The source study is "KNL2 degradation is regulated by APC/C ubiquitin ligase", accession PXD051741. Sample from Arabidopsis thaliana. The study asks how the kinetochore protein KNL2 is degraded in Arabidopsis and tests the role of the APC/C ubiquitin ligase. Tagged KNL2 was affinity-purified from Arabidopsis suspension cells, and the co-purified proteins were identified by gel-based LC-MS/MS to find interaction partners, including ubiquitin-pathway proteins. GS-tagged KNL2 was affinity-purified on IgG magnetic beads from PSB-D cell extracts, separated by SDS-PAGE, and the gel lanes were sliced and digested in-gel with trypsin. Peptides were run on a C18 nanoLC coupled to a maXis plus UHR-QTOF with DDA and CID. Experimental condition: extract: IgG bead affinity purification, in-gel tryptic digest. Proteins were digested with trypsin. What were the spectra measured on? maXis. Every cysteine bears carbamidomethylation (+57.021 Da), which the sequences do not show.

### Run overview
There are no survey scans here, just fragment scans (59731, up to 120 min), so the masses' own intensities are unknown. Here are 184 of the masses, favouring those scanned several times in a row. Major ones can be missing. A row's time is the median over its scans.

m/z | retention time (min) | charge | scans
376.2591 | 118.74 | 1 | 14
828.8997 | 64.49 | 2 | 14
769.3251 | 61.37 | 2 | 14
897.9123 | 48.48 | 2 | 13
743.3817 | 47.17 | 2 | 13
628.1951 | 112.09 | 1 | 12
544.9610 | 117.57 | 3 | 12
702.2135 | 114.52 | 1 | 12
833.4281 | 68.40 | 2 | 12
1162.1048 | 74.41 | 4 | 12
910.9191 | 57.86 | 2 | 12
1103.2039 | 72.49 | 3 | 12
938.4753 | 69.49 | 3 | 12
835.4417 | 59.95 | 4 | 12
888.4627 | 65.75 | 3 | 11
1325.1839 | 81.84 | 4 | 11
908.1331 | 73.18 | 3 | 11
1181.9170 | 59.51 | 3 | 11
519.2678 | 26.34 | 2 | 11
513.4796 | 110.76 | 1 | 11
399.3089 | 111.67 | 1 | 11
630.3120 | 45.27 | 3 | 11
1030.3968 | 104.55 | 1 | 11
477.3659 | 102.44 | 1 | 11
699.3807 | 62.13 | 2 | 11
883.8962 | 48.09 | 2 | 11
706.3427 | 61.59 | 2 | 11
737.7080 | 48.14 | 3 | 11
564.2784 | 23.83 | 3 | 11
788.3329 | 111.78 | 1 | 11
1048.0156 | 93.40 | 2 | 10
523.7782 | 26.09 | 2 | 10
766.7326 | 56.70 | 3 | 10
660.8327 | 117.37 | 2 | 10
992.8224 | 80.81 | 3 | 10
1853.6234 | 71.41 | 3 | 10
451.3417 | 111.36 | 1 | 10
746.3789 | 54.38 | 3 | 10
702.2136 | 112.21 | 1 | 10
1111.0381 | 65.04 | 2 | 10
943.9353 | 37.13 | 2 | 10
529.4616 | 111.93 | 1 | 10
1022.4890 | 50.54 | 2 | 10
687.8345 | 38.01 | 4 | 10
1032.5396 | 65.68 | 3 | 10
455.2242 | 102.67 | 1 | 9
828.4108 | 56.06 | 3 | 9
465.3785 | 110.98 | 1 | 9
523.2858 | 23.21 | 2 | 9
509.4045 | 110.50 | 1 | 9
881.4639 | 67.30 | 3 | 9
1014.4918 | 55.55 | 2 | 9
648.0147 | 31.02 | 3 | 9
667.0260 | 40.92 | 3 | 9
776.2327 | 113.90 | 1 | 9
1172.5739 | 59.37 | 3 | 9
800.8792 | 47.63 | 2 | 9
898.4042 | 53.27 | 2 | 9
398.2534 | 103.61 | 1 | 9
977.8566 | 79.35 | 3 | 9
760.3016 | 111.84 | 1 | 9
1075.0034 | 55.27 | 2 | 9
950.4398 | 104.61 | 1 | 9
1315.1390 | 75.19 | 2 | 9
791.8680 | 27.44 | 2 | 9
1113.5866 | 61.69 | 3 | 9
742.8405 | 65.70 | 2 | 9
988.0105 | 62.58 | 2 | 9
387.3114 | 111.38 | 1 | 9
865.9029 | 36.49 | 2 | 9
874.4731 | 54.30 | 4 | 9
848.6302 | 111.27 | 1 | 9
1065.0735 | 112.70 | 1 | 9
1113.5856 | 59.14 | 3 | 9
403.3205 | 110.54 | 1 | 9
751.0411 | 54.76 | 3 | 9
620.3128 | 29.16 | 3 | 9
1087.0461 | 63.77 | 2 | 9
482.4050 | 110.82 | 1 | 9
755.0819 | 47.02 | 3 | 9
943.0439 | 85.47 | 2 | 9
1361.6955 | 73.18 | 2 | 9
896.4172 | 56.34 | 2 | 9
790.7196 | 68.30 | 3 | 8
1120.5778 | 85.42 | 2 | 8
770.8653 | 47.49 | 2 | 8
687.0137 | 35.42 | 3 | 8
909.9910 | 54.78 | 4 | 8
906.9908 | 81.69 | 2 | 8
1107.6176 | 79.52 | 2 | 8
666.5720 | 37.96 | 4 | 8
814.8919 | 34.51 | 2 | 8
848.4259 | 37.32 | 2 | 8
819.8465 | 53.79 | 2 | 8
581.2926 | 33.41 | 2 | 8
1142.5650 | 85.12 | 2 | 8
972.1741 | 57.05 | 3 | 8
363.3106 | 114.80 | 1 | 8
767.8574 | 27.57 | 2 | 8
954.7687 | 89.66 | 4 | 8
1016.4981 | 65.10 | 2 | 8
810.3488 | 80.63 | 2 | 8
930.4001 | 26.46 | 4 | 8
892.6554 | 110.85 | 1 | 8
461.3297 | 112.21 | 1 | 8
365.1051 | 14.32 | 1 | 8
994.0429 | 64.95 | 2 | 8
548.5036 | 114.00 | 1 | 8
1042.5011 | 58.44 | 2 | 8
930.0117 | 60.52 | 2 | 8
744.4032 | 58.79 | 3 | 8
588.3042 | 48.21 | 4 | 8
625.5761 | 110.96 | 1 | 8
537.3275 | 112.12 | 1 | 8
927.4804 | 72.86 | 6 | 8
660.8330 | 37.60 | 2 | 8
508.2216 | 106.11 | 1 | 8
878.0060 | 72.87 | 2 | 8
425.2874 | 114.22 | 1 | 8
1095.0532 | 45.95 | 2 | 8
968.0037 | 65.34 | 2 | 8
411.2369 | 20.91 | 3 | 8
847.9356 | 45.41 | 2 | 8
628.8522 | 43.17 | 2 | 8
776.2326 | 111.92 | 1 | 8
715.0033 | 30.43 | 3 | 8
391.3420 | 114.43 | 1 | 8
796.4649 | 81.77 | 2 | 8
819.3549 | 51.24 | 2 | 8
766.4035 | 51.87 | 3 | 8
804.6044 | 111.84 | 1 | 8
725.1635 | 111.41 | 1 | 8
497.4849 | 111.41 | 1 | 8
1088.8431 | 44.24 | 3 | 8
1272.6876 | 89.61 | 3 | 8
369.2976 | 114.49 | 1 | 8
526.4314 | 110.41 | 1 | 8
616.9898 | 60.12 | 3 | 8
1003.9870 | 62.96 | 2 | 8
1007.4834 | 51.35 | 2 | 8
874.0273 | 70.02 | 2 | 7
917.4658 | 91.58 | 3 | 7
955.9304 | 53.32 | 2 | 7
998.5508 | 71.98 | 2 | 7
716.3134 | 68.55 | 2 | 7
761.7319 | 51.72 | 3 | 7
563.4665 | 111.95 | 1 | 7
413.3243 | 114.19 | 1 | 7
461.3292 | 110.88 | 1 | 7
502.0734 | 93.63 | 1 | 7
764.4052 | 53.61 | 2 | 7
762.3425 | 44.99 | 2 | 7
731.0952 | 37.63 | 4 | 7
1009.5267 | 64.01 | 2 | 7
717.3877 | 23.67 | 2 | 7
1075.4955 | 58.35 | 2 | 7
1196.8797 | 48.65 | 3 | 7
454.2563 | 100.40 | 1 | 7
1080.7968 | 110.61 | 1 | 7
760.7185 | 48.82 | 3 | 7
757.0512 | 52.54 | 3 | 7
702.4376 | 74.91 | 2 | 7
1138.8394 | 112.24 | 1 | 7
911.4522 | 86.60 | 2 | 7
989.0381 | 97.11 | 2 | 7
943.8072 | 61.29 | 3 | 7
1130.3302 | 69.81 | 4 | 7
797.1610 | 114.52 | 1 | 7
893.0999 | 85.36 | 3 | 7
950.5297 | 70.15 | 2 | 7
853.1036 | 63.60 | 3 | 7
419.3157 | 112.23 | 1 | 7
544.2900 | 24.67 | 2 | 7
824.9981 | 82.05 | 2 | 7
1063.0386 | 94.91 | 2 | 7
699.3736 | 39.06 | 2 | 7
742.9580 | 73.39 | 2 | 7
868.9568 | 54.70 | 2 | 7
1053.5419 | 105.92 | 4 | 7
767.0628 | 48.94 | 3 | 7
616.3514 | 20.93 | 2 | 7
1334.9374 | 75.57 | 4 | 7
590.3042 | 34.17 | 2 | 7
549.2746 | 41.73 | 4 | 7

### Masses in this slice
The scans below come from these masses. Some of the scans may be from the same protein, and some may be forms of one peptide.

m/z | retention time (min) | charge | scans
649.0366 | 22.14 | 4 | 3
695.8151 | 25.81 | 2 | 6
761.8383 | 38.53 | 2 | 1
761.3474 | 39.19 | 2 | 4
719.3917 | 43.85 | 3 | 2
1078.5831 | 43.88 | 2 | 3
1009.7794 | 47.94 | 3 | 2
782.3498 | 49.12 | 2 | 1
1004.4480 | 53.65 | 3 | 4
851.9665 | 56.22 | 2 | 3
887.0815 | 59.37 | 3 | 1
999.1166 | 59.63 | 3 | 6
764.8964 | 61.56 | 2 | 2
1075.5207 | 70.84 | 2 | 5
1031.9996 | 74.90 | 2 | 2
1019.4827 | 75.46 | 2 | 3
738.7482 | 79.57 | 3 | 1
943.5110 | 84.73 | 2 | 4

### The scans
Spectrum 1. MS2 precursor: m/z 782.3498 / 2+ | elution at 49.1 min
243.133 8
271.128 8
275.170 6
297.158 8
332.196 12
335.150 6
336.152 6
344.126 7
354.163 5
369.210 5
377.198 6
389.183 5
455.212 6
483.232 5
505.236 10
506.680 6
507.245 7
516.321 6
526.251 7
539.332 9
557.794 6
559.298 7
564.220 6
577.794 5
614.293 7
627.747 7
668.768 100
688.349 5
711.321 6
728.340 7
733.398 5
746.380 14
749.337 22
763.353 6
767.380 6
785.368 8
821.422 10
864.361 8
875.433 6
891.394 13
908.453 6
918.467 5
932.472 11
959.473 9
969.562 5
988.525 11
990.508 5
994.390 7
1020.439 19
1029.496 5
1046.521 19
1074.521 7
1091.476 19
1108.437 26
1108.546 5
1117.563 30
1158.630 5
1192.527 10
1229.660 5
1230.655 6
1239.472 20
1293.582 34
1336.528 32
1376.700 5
Peptide: [+42.0106]-EVTTAEYNEFYR (high, 85%)
Protein: Heat shock protein 90-6, mitochondrial (HSP90-6, F4JFN3)
What each peak is: [(614.29, "y4"), (728.34, "y5 +N"), (891.39, "y6 +Y"), (1020.44, "y7 +E"), (1091.48, "y8 +A"), (1192.53, "y9 +T"), (1293.58, "y10 +T"), (271.13, "b2 +[+42.0106]-EV"), (354.16, "b3-H2O"), (455.21, "b4-H2O"), (526.25, "b5-H2O"), (243.13, "a2")]

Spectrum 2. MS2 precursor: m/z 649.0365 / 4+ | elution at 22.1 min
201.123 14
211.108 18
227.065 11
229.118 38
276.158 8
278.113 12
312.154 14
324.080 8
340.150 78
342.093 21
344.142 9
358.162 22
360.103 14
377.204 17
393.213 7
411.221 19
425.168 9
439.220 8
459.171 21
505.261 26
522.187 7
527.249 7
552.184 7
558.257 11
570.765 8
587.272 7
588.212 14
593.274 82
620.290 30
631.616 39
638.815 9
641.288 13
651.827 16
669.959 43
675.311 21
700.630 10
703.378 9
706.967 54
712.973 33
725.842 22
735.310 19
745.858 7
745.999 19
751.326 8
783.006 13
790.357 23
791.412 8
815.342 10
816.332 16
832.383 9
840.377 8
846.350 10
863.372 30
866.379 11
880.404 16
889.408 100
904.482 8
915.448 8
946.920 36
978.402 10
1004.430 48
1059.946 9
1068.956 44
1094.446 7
Peptide: EVEVEDDPTETKKDDQDDQTEK (very high, 99%)
Protein: Heat shock protein 90-6, mitochondrial (HSP90-6, F4JFN3)
What each peak is: [(276.16, "y2 +EK"), (377.20, "y3 +T"), (505.26, "y4 +Q"), (620.29, "y5 +D"), (735.31, "y6 +D"), (863.37, "y7 +Q"), (978.40, "y8 +D"), (675.31, "y11^2 +KKD"), (725.84, "y12^2 +T"), (790.36, "y13^2 +E"), (889.41, "y15^2 +PT"), (593.27, "y15^3"), (946.92, "y16^2 +D"), (631.62, "y16^3"), (1004.43, "y17^2 +D"), (669.96, "y17^3"), (1068.96, "y18^2 +E"), (712.97, "y18^3"), (746.00, "y19^3 +V"), (229.12, "b2 +EV"), (358.16, "b3 +E"), (816.33, "b7"), (846.35, "y7-NH3"), (880.40, "y15-H2O^2"), (1059.95, "y18-H2O^2"), (211.11, "b2-H2O"), (340.15, "b3-H2O"), (439.22, "b4-H2O"), (201.12, "a2"), (342.09, "internal EDD-H2O"), (344.14, "internal VED"), (360.10, "internal EDD"), (459.17, "internal VEDD")]

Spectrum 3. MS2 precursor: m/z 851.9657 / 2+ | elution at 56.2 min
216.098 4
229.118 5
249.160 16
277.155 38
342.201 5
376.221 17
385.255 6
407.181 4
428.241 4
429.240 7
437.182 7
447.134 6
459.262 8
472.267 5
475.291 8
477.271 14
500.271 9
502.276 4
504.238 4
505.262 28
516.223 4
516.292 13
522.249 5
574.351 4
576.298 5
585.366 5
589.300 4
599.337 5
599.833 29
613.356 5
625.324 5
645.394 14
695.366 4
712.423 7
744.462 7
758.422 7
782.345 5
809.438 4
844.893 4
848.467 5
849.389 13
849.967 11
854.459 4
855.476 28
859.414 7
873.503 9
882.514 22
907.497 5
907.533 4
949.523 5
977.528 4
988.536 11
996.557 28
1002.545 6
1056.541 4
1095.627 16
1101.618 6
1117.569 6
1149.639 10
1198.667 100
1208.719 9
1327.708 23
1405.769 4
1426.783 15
Peptide: YLVEPIDEVAVQSLK (very high, 99%)
Protein: Heat shock protein 90-6, mitochondrial (HSP90-6, F4JFN3)
What each peak is: [(475.29, "y4"), (574.35, "y5 +V"), (645.39, "y6 +A"), (744.46, "y7 +V"), (873.50, "y8 +E"), (988.54, "y9 +D"), (1101.62, "y10 +I"), (1198.67, "y11 +P"), (599.83, "y11^2"), (1327.71, "y12 +E"), (1426.78, "y13 +V"), (277.16, "b2 +YL"), (376.22, "b3 +V"), (505.26, "b4 +E"), (249.16, "a2"), (477.27, "a4"), (216.10, "internal QS"), (229.12, "internal VE"), (342.20, "internal LVE")]

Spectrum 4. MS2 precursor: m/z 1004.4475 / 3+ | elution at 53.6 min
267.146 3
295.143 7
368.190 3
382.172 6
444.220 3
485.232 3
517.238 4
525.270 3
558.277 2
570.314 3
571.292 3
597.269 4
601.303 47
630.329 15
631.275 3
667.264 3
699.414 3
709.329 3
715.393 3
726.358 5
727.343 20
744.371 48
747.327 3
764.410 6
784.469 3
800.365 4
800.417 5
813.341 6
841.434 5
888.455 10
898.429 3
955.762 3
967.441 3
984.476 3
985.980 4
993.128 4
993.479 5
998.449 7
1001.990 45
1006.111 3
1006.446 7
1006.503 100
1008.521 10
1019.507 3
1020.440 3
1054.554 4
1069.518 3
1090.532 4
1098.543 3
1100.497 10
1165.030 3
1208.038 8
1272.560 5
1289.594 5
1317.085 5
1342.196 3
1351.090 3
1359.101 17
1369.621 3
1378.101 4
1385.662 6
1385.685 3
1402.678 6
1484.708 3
Peptide: FFSSQSENDMISLDEYVENM[+15.9949]KPEQK (low, 40%); else FFSSQSENDM[+15.9949]ISLDEYVENMKPEQK (very low, 15%)
Protein: Heat shock protein 90-6, mitochondrial (HSP90-6, F4JFN3), if the peptide is right
What each peak is (best match): [(1208.04, "y20^2"), (1359.10, "y23^2 +SSQ"), (295.14, "b2 +FF"), (382.17, "b3 +S"), (597.27, "b5 +SQ"), (813.34, "b7 +SE"), (1054.55, "y9-CH4SO"), (667.26, "b6-NH3"), (267.15, "a2"), (998.45, "parent-H2O^3")]

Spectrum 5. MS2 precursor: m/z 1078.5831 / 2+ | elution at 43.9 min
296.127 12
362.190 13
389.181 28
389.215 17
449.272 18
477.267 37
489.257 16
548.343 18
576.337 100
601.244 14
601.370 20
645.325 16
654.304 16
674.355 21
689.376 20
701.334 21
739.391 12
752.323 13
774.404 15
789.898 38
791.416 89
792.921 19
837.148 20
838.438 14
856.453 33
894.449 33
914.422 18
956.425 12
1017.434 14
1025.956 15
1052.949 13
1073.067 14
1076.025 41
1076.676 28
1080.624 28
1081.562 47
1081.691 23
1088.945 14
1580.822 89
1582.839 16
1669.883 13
Peptide: SILYVPPVSPSGKDDIVNQK (low, 60%)
Protein: Heat shock protein 90-6, mitochondrial (HSP90-6, F4JFN3), if the peptide is right
What each peak is: [(389.22, "y3 +NQK"), (601.37, "y5 +IV"), (1580.82, "y15"), (477.27, "b4"), (576.34, "b5 +V"), (449.27, "a4"), (548.34, "a5")]

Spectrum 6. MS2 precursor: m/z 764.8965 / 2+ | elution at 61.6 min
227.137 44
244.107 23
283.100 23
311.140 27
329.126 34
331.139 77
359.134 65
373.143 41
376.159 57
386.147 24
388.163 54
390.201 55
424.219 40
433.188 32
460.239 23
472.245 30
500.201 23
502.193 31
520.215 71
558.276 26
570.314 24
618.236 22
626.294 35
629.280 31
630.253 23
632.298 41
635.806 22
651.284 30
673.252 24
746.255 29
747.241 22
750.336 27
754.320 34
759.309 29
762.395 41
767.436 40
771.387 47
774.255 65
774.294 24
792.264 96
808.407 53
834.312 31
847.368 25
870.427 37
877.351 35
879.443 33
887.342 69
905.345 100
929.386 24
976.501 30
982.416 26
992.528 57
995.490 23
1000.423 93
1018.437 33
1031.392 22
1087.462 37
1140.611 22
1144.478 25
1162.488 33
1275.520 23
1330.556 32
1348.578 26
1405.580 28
Peptide: [+42.0106]-AIYFIASDSITSAK (very low, 35%)
Protein: Heat shock protein 90-6, mitochondrial (HSP90-6, F4JFN3), if the peptide is right
What each peak is: [(808.41, "y8"), (879.44, "y9 +A"), (992.53, "y10 +I"), (227.14, "b2 +[+42.0106]-AI"), (390.20, "b3 +Y")]

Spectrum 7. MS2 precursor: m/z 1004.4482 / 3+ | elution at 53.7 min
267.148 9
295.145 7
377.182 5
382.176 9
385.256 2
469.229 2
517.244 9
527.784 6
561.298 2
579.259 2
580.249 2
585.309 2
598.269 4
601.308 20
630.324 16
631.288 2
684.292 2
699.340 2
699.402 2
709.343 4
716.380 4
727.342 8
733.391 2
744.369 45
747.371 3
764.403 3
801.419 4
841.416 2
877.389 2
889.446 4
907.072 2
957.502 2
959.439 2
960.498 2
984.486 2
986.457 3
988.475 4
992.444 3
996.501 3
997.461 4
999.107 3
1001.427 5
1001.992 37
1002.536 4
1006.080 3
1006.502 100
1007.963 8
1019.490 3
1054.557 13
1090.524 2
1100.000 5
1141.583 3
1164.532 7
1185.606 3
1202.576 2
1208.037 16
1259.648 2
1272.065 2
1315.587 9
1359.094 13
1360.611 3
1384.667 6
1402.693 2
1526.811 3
Peptide: FFSSQSENDMISLDEYVENM[+15.9949]KPEQK (moderate, 75%); else FFSSQSENDM[+15.9949]ISLDEYVENMKPEQK (very low, 15%)
Protein: Heat shock protein 90-6, mitochondrial (HSP90-6, F4JFN3)
What each peak is (best match): [(1019.49, "y8"), (1100.00, "y18^2"), (1164.53, "y19^2 +E"), (1208.04, "y20^2 +S"), (1272.07, "y21^2 +Q"), (1315.59, "y22^2 +S"), (877.39, "y22^3"), (1359.09, "y23^2 +S"), (295.15, "b2 +FF"), (382.18, "b3 +S"), (684.29, "b6 +SQS"), (1054.56, "y9-CH4SO"), (579.26, "b5-H2O"), (580.25, "b5-NH3"), (267.15, "a2")]

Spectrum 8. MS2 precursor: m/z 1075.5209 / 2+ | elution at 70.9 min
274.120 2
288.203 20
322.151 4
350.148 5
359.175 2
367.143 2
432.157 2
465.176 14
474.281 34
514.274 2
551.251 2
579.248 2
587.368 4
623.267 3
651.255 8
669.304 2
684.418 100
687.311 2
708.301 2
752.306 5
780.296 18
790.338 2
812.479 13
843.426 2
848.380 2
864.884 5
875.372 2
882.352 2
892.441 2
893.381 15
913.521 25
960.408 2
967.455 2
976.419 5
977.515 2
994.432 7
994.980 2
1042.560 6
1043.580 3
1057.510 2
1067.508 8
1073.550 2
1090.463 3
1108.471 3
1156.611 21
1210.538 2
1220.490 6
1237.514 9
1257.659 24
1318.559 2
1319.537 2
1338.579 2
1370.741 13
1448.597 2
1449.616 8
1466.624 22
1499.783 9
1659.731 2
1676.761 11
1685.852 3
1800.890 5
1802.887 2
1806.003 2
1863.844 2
Peptide: YWDWELTNETQPIWLR (very high, 99%)
Protein: Heat shock protein 90-6, mitochondrial (HSP90-6, F4JFN3)
What each peak is: [(288.20, "y2 +LR"), (474.28, "y3 +W"), (587.37, "y4 +I"), (684.42, "y5 +P"), (812.48, "y6 +Q"), (913.52, "y7 +T"), (1042.56, "y8 +E"), (1156.61, "y9 +N"), (1257.66, "y10 +T"), (1370.74, "y11 +L"), (1499.78, "y12 +E"), (1685.85, "y13 +W"), (843.43, "y13^2"), (1800.89, "y14 +D"), (350.15, "b2 +YW"), (465.18, "b3 +D"), (651.26, "b4 +W"), (780.30, "b5 +E"), (893.38, "b6 +L"), (994.43, "b7 +T"), (1108.47, "b8 +N"), (1237.51, "b9 +E"), (1338.58, "b10 +T"), (1466.62, "b11 +Q"), (1676.76, "b13 +PI"), (892.44, "y14-NH3^2"), (875.37, "b6-H2O"), (976.42, "b7-H2O"), (1090.46, "b8-H2O"), (1220.49, "b9-NH3"), (1448.60, "b11-H2O"), (1449.62, "b11-NH3"), (1659.73, "b13-NH3"), (322.15, "a2"), (752.31, "a5")]

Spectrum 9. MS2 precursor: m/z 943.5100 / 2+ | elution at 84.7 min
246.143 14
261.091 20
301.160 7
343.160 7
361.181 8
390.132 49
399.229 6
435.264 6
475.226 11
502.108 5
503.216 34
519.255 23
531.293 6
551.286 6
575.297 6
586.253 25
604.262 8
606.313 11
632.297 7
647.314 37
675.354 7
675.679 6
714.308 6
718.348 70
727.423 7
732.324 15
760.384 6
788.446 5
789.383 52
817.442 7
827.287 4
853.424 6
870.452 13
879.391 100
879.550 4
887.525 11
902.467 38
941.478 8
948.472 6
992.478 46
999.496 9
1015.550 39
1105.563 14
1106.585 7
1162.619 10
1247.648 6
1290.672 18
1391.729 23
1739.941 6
Peptide: GLEVLYLVEPIDEVAVQ (moderate, 75%)
Protein: Heat shock protein 90-6, mitochondrial (HSP90-6, F4JFN3), if the peptide is right
What each peak is: [(246.14, "y2 +VQ"), (870.45, "y8"), (999.50, "y9 +E"), (399.23, "b4"), (788.45, "b7 +LYL"), (887.53, "b8 +V"), (1739.94, "b16"), (853.42, "y8-NH3")]

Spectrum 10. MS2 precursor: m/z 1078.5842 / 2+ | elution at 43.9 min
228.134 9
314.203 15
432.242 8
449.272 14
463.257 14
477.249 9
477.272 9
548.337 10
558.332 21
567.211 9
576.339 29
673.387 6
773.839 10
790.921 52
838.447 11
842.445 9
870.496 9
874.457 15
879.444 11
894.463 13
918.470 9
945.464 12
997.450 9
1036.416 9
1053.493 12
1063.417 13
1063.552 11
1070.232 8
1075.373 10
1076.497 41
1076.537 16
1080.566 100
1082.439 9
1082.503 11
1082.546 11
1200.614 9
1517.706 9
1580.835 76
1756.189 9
Peptide: SILYVPPVSPSGKDDIVNQK (high, 90%)
Protein: Heat shock protein 90-6, mitochondrial (HSP90-6, F4JFN3)
What each peak is: [(1200.61, "y11"), (1580.84, "y15"), (790.92, "y15^2"), (314.20, "b3 +SIL"), (477.27, "b4 +Y"), (576.34, "b5 +V"), (673.39, "b6 +P"), (558.33, "b5-H2O")]

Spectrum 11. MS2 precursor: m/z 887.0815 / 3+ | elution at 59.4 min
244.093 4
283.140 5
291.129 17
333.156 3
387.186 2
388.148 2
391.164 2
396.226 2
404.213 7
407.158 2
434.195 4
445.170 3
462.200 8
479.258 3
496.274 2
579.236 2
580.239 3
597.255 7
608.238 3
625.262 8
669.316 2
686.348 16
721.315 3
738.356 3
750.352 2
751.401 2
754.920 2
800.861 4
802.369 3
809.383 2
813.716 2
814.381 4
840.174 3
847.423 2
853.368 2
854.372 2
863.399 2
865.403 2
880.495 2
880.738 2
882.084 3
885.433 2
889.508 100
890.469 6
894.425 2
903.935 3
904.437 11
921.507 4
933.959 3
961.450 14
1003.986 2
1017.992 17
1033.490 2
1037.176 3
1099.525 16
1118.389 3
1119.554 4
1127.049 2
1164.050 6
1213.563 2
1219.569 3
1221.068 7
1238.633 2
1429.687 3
Peptide: AFNEYLDPLASSHFTTEGEVEFR (high, 90%)
Protein: Heat shock protein 90-6, mitochondrial (HSP90-6, F4JFN3)
What each peak is: [(865.40, "y7"), (903.94, "y16^2"), (961.45, "y17^2 +D"), (1017.99, "y18^2 +L"), (1099.53, "y19^2 +Y"), (1164.05, "y20^2 +E"), (1221.07, "y21^2 +N"), (814.38, "y21^3"), (863.40, "y22^3 +F"), (333.16, "b3 +AFN"), (462.20, "b4 +E"), (625.26, "b5 +Y"), (853.37, "b7 +LD"), (445.17, "b4-NH3"), (608.24, "b5-NH3"), (721.32, "b6-NH3"), (391.16, "internal FNE"), (407.16, "internal NEY")]

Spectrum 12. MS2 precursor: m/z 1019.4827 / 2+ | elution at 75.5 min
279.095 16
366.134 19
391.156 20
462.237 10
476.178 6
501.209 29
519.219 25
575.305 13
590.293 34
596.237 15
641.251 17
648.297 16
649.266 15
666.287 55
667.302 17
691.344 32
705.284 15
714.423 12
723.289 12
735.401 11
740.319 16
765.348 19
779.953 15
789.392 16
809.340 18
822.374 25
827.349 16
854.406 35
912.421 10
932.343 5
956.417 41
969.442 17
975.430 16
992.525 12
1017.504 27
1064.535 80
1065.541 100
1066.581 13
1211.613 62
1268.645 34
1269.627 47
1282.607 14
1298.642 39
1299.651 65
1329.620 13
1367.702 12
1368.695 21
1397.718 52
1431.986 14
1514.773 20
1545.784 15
Peptide: N[+0.9840]YSQFVSFPIYTWQEK (high, 95%)
Protein: Heat shock protein 90-6, mitochondrial (HSP90-6, F4JFN3)
What each peak is: [(590.29, "y4"), (691.34, "y5 +T"), (854.41, "y6 +Y"), (1064.54, "y8 +PI"), (1211.61, "y9 +F"), (1298.64, "y10 +S"), (1397.72, "y11 +V"), (279.10, "b2 +N[+0.9840]Y"), (366.13, "b3 +S"), (641.25, "b5 +QF"), (740.32, "b6 +V"), (827.35, "b7 +S"), (476.18, "b4-H2O"), (723.29, "b6-NH3"), (809.34, "b7-H2O"), (956.42, "b8-H2O"), (1329.62, "b11-H2O"), (462.24, "internal SQFV"), (789.39, "internal PIYTWQ"), (1065.54, "y8 M+1")]

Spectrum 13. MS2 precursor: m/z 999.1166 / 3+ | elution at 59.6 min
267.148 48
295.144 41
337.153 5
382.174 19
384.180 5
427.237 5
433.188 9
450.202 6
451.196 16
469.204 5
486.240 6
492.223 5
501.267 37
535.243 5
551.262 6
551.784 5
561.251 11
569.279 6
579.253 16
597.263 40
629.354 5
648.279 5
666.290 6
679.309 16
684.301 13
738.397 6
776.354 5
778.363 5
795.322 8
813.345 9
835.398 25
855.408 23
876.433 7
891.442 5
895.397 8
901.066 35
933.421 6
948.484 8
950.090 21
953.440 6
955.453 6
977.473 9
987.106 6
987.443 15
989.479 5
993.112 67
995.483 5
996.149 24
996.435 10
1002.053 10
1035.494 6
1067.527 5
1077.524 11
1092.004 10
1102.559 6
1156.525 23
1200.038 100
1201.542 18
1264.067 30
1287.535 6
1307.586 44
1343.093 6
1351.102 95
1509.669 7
Peptide: FFSSQSENDMISLDEYVENMKPEQK (very high, 99%)
Protein: Heat shock protein 90-6, mitochondrial (HSP90-6, F4JFN3)
What each peak is: [(501.27, "y4"), (629.35, "y5 +K"), (1102.56, "y9"), (551.78, "y9^2"), (1509.67, "y12 +DEY"), (855.41, "y14^2 +SL"), (977.47, "y16^2 +MI"), (1092.00, "y18^2 +ND"), (1156.53, "y19^2 +E"), (1200.04, "y20^2 +S"), (1264.07, "y21^2 +Q"), (1307.59, "y22^2 +S"), (1351.10, "y23^2 +S"), (901.07, "y23^3"), (950.09, "y24^3 +F"), (295.14, "b2 +FF"), (382.17, "b3 +S"), (469.20, "b4 +S"), (597.26, "b5 +Q"), (684.30, "b6 +S"), (813.35, "b7 +E"), (451.20, "b4-H2O"), (579.25, "b5-H2O"), (666.29, "b6-H2O"), (795.32, "b7-H2O"), (267.15, "a2"), (993.11, "parent-H2O^3"), (450.20, "internal FSSQ"), (486.24, "internal MKPE")]

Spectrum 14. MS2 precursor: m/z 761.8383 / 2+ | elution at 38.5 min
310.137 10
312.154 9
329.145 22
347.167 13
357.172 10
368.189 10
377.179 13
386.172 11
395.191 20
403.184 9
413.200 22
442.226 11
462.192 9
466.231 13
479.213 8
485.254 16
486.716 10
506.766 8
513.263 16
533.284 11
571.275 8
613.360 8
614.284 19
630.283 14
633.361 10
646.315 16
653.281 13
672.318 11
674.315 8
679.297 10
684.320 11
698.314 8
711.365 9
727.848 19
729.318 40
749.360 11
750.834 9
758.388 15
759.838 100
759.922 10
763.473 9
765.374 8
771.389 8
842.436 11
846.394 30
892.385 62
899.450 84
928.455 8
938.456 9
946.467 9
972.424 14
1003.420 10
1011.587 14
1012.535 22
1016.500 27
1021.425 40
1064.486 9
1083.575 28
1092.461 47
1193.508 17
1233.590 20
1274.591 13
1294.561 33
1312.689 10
Peptide: EVTTAEYN[+0.9840]EFYR (very high, 99%)
Protein: Heat shock protein 90-6, mitochondrial (HSP90-6, F4JFN3)
What each peak is: [(485.25, "y3 +FYR"), (614.28, "y4 +E"), (729.32, "y5 +N[+0.9840]"), (892.39, "y6 +Y"), (1021.43, "y7 +E"), (1092.46, "y8 +A"), (1193.51, "y9 +T"), (1294.56, "y10 +T"), (1003.42, "y7-H2O"), (312.15, "b3-H2O"), (413.20, "b4-H2O"), (403.18, "internal TTAE")]

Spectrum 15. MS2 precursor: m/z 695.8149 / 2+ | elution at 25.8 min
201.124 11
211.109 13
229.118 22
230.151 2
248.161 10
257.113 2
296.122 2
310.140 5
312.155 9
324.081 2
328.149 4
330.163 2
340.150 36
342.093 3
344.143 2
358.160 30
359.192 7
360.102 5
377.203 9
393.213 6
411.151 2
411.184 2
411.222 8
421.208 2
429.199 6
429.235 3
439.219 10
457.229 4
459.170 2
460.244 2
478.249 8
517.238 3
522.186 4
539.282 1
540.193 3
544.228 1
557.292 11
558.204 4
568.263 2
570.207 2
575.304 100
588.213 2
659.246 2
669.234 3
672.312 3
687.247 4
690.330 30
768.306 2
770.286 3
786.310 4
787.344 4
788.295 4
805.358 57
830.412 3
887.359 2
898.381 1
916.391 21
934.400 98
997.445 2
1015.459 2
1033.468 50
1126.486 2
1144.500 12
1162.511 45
Peptide: EVEVEDDPTETK (very high, 99%)
Protein: Heat shock protein 90-6, mitochondrial (HSP90-6, F4JFN3)
What each peak is: [(248.16, "y2 +TK"), (377.20, "y3 +E"), (478.25, "y4 +T"), (575.30, "y5 +P"), (690.33, "y6 +D"), (805.36, "y7 +D"), (934.40, "y8 +E"), (1033.47, "y9 +V"), (517.24, "y9^2"), (1162.51, "y10 +E"), (229.12, "b2 +EV"), (358.16, "b3 +E"), (457.23, "b4 +V"), (230.15, "y2-H2O"), (359.19, "y3-H2O"), (460.24, "y4-H2O"), (557.29, "y5-H2O"), (787.34, "y7-H2O"), (916.39, "y8-H2O"), (1015.46, "y9-H2O"), (1144.50, "y10-H2O"), (211.11, "b2-H2O"), (340.15, "b3-H2O"), (439.22, "b4-H2O"), (568.26, "b5-H2O"), (201.12, "a2"), (330.16, "a3"), (429.24, "a4"), (310.14, "internal PTE-H2O"), (328.15, "internal PTE"), (342.09, "internal EDD-H2O"), (344.14, "internal VED"), (360.10, "internal EDD"), (429.20, "internal PTET"), (459.17, "internal VEDD")]

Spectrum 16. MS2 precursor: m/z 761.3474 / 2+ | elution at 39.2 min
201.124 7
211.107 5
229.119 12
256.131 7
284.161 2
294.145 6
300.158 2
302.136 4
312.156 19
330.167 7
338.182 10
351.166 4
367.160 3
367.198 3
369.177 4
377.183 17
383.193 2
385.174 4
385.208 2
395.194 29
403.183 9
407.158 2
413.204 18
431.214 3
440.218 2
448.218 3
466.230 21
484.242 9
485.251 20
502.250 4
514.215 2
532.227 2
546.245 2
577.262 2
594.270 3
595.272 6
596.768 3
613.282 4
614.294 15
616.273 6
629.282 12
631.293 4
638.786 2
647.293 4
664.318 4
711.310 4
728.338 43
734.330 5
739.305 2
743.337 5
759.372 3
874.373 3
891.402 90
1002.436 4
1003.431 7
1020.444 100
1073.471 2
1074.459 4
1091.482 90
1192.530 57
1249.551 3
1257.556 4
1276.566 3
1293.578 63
Compared with scan 14, this peptide measures about 0.98 Da lighter. The peaks in common include scan 14's y3 and y4. Shifted by that mass: that scan's y5 to 728.34, y6 to 891.40, y7 to 1020.44, y8 to 1091.48, y9 to 1192.53.
Peptide: EVTTAEYNEFYR (very high, 99%)
Protein: Heat shock protein 90-6, mitochondrial (HSP90-6, F4JFN3)
What each peak is: [(338.18, "y2 +YR"), (485.25, "y3 +F"), (614.29, "y4 +E"), (728.34, "y5 +N"), (891.40, "y6 +Y"), (1020.44, "y7 +E"), (1091.48, "y8 +A"), (546.25, "y8^2"), (1192.53, "y9 +T"), (596.77, "y9^2"), (1293.58, "y10 +T"), (647.29, "y10^2"), (229.12, "b2 +EV"), (330.17, "b3 +T"), (431.21, "b4 +T"), (502.25, "b5 +A"), (631.29, "b6 +E"), (711.31, "y5-NH3"), (874.37, "y6-NH3"), (1002.44, "y7-H2O"), (1073.47, "y8-H2O"), (1074.46, "y8-NH3"), (211.11, "b2-H2O"), (312.16, "b3-H2O"), (413.20, "b4-H2O"), (484.24, "b5-H2O"), (613.28, "b6-H2O"), (201.12, "a2"), (302.14, "internal TAE"), (403.18, "internal TTAE"), (407.16, "internal EYN")]

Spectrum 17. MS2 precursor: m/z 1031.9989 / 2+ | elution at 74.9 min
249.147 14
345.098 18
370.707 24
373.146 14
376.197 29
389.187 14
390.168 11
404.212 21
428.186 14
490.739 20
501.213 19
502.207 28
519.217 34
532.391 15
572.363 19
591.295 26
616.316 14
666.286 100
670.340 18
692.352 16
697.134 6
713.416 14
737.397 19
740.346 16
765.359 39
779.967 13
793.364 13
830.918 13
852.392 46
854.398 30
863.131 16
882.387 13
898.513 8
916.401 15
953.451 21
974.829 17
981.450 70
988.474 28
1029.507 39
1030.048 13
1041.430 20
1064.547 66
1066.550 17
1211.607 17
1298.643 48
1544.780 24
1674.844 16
Peptide: [+26.0157]-NYSQFVSFPIYTWQEK (low, 40%)
Protein: Heat shock protein 90-6, mitochondrial (HSP90-6, F4JFN3), if the peptide is right
What each peak is: [(404.21, "y3 +QEK"), (854.40, "y6 +YTW"), (1064.55, "y8 +PI"), (1211.61, "y9 +F"), (1298.64, "y10 +S"), (1544.78, "y12 +FV"), (519.22, "b4"), (666.29, "b5 +F"), (765.36, "b6 +V"), (852.39, "b7 +S"), (953.45, "y15-NH3^2"), (373.15, "b3-H2O"), (501.21, "b4-H2O"), (981.45, "b8-H2O")]

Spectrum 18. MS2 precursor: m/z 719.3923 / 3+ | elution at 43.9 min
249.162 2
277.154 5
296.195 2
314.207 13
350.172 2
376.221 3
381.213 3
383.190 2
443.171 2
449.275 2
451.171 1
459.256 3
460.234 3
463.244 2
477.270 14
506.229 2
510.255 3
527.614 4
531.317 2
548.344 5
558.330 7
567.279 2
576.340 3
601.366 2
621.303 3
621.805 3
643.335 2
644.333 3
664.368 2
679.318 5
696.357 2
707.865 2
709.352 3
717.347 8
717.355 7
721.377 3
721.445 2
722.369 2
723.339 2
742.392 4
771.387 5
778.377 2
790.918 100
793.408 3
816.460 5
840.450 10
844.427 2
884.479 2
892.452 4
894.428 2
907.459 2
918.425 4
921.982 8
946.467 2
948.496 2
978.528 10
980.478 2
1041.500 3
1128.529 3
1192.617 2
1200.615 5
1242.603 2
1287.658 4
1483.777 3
Same neutral mass as scan 10, at another charge and at about the same time. Shared peaks include that scan's b3, b4, b5, y11 and y15^2.
Peptide: SILYVPPVSPSGKDDIVNQK (high, 90%)
Protein: Heat shock protein 90-6, mitochondrial (HSP90-6, F4JFN3)
What each peak is: [(601.37, "y5"), (1200.62, "y11"), (1287.66, "y12 +S"), (644.33, "y12^2"), (1483.78, "y14 +PV"), (742.39, "y14^2"), (790.92, "y15^2 +P"), (840.45, "y16^2 +V"), (921.98, "y17^2 +Y"), (978.53, "y18^2 +L"), (314.21, "b3 +SIL"), (477.27, "b4 +Y"), (576.34, "b5 +V"), (884.48, "b17^2"), (296.20, "b3-H2O"), (459.26, "b4-H2O"), (558.33, "b5-H2O"), (449.28, "a4"), (548.34, "a5"), (249.16, "internal LY-CO"), (277.15, "internal LY"), (376.22, "internal LYV"), (381.21, "internal PPVS")]

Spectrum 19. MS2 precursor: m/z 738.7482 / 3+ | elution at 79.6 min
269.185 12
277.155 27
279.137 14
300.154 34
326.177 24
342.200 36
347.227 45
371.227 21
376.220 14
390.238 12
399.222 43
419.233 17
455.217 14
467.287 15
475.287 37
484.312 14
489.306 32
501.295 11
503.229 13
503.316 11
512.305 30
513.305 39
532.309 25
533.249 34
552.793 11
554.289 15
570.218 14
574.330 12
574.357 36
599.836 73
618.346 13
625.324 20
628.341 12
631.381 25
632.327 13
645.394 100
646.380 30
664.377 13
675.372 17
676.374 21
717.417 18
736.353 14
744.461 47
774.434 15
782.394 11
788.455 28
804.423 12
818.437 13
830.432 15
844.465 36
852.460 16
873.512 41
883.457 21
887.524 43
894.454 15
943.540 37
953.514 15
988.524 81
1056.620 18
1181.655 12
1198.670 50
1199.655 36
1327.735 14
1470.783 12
Relative to scan 3, this peptide measures about 511.31 Da heavier. Shared peaks include that scan's y4, y5, y6, y7, y8, y9, y11 and y11^2. Shifted by that mass: that scan's b2 to 788.46 (b7 here), b3 to 887.52 (b8 here).
Peptide: GLEVLYLVEPIDEVAVQSLK (very high, 99%)
Protein: Heat shock protein 90-6, mitochondrial (HSP90-6, F4JFN3)
What each peak is: [(347.23, "y3 +SLK"), (475.29, "y4 +Q"), (574.36, "y5 +V"), (645.39, "y6 +A"), (744.46, "y7 +V"), (873.51, "y8 +E"), (988.52, "y9 +D"), (1198.67, "y11 +PI"), (599.84, "y11^2"), (300.15, "b3 +GLE"), (399.22, "b4 +V"), (512.31, "b5 +L"), (675.37, "b6 +Y"), (788.46, "b7 +L"), (887.52, "b8 +V"), (1470.78, "b13"), (1181.66, "y11-NH3"), (371.23, "a4"), (484.31, "a5"), (277.16, "internal LY"), (342.20, "internal LEV"), (376.22, "internal VLY"), (390.24, "internal LYL"), (455.22, "internal EPID"), (489.31, "internal VLYL")]

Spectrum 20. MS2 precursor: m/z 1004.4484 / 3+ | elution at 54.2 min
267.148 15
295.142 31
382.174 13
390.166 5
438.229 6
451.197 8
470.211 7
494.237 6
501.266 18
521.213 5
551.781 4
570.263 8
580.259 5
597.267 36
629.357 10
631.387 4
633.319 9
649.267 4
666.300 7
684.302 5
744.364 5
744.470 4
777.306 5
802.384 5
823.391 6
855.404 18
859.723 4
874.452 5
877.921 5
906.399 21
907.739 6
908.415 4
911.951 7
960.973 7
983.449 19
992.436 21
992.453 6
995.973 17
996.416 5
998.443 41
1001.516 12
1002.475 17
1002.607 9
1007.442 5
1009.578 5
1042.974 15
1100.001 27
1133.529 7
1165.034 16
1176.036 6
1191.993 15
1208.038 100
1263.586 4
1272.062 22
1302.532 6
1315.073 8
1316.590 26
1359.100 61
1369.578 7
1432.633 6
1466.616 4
Relative to scan 13, this peptide measures about 16.00 Da heavier. Shared peaks include that scan's b2, b3, b5, b6, y4, y5, y9^2 and y14^2. Moved by the same mass, divided by the ion's charge: that scan's y18^2 to 1100.00, y20^2 to 1208.04, y21^2 to 1272.06, y23^2 to 1359.10, y23^3 to 906.40.
Peptide: FFSSQSENDM[+15.9949]ISLDEYVENMKPEQK (very high, 99%)
Protein: Heat shock protein 90-6, mitochondrial (HSP90-6, F4JFN3)
What each peak is: [(501.27, "y4"), (629.36, "y5 +K"), (874.45, "y7 +NM"), (551.78, "y9^2 +VE"), (633.32, "y10^2 +Y"), (855.40, "y14^2"), (911.95, "y15^2 +I"), (1042.97, "y17^2 +DM[+15.9949]"), (1100.00, "y18^2 +N"), (1208.04, "y20^2 +SE"), (1272.06, "y21^2 +Q"), (1359.10, "y23^2 +SS"), (906.40, "y23^3"), (1432.63, "y24^2 +F"), (295.14, "b2 +FF"), (382.17, "b3 +S"), (597.27, "b5 +SQ"), (684.30, "b6 +S"), (1302.53, "b11"), (1176.04, "y20-CH4SO^2"), (451.20, "b4-H2O"), (267.15, "a2"), (998.44, "parent-H2O^3")]

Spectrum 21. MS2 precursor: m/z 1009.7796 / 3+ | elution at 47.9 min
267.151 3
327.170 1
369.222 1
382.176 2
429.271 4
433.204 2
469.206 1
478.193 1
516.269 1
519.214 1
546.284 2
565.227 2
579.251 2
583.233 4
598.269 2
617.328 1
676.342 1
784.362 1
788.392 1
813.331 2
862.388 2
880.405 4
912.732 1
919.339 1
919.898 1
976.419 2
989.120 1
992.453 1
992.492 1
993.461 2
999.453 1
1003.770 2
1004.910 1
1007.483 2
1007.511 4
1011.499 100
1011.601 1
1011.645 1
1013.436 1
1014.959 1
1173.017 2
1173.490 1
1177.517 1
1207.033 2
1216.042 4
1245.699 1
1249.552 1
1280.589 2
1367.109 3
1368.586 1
Compared with scan 20, the neutral mass is about 15.99 Da heavier. Recurring here: that scan's b3. Shifted by that mass, divided by the ion's charge: that scan's y20^2 to 1216.04, y23^2 to 1367.11.
Peptide: FFSSQSENDM[+15.9949]ISLDEYVENM[+15.9949]KPEQK (high, 90%)
Protein: Heat shock protein 90-6, mitochondrial (HSP90-6, F4JFN3)
What each peak is: [(993.46, "y16^2"), (1216.04, "y20^2"), (1367.11, "y23^2 +SSQ"), (382.18, "b3 +FFS"), (469.21, "b4 +S"), (813.33, "b7 +QSE"), (1207.03, "y20-H2O^2"), (579.25, "b5-H2O"), (1368.59, "b23-NH3^2"), (267.15, "a2"), (1003.77, "parent-H2O^3")]

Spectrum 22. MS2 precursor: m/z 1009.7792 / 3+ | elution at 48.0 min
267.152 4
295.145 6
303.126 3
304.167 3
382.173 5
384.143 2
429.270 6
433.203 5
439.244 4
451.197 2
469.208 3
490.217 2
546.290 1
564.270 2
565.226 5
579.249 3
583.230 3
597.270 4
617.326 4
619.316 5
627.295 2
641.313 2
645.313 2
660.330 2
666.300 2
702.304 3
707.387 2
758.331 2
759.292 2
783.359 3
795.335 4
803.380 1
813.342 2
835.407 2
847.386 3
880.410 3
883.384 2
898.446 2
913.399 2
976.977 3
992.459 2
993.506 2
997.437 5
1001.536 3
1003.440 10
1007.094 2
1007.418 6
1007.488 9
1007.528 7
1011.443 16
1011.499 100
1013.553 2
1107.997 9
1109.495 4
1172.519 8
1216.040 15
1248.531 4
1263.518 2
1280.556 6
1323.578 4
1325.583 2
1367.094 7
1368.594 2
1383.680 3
Same precursor as scan 21 and at about the same time. The peaks in common include scan 21's b3, b4, b7, y20^2 and y23^2.
Peptide: FFSSQSENDM[+15.9949]ISLDEYVENM[+15.9949]KPEQK (high, 90%)
Protein: Heat shock protein 90-6, mitochondrial (HSP90-6, F4JFN3)
What each peak is: [(641.31, "y10^2"), (1108.00, "y18^2"), (1172.52, "y19^2 +E"), (1216.04, "y20^2 +S"), (1323.58, "y22^2 +SQ"), (1367.09, "y23^2 +S"), (295.15, "b2 +FF"), (382.17, "b3 +S"), (469.21, "b4 +S"), (597.27, "b5 +Q"), (813.34, "b7 +SE"), (451.20, "b4-H2O"), (795.34, "b7-H2O"), (267.15, "a2")]

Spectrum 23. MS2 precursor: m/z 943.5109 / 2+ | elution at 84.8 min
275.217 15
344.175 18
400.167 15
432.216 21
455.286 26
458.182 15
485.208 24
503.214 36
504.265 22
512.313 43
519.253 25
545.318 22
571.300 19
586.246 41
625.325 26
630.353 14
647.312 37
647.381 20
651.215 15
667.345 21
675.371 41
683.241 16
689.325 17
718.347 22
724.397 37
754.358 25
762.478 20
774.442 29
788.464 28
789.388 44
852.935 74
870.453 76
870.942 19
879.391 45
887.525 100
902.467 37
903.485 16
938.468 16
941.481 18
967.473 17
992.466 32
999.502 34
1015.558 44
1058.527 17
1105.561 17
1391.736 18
Compared with scan 19, the neutral mass is about 328.22 Da lighter. Shared peaks include scan 19's b5, b6, b7 and b8. Moved by the same mass: scan 19's y11 to 870.45 (y8 here).
Peptide: GLEVLYLVEPIDEVAVQ (moderate, 80%)
Protein: Heat shock protein 90-6, mitochondrial (HSP90-6, F4JFN3), if the peptide is right
What each peak is: [(870.45, "y8"), (999.50, "y9 +E"), (512.31, "b5"), (675.37, "b6 +Y"), (788.46, "b7 +L"), (887.53, "b8 +V"), (647.38, "a6"), (455.29, "internal LEVL")]

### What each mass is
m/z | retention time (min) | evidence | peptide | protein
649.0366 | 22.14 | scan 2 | EVEVEDDPTETKKDDQDDQTEK | HSP90-6
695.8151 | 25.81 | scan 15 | EVEVEDDPTETK | HSP90-6
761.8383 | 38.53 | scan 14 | EVTTAEYN[+0.9840]EFYR | HSP90-6
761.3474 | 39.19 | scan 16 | EVTTAEYNEFYR | HSP90-6
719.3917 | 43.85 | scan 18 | SILYVPPVSPSGKDDIVNQK | HSP90-6
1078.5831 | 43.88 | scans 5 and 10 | SILYVPPVSPSGKDDIVNQK | HSP90-6
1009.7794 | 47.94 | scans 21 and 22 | FFSSQSENDM[+15.9949]ISLDEYVENM[+15.9949]KPEQK | HSP90-6
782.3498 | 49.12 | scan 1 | [+42.0106]-EVTTAEYNEFYR | HSP90-6
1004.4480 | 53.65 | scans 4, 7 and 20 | FFSSQSENDM[+15.9949]ISLDEYVENMKPEQK | HSP90-6
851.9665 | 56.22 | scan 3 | YLVEPIDEVAVQSLK | HSP90-6
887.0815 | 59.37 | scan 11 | AFNEYLDPLASSHFTTEGEVEFR | HSP90-6
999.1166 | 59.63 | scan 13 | FFSSQSENDMISLDEYVENMKPEQK | HSP90-6
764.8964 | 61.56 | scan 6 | [+42.0106]-AIYFIASDSITSAK (only a guess) | HSP90-6, if the peptide is right
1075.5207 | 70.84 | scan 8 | YWDWELTNETQPIWLR | HSP90-6
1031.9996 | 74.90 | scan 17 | [+26.0157]-NYSQFVSFPIYTWQEK (only a guess) | HSP90-6, if the peptide is right
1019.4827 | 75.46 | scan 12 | N[+0.9840]YSQFVSFPIYTWQEK | HSP90-6
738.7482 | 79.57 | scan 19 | GLEVLYLVEPIDEVAVQSLK | HSP90-6
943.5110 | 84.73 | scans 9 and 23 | GLEVLYLVEPIDEVAVQ (uncertain) | HSP90-6, if the peptide is right

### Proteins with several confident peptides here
- Scans 1, 2, 3, 7, 8, 10, 11, 12, 13, 14, 15, 16, 18, 19, 20, 21 and 22: 10 peptides of Heat shock protein 90-6, mitochondrial (HSP90-6, F4JFN3). These scans cover residues 294-309, 314-335, 346-361, 365-376, 378-420, 531-555 and 581-600 of its 799 residues. Scans 4, 5, 6, 9, 17 and 23 may belong here too.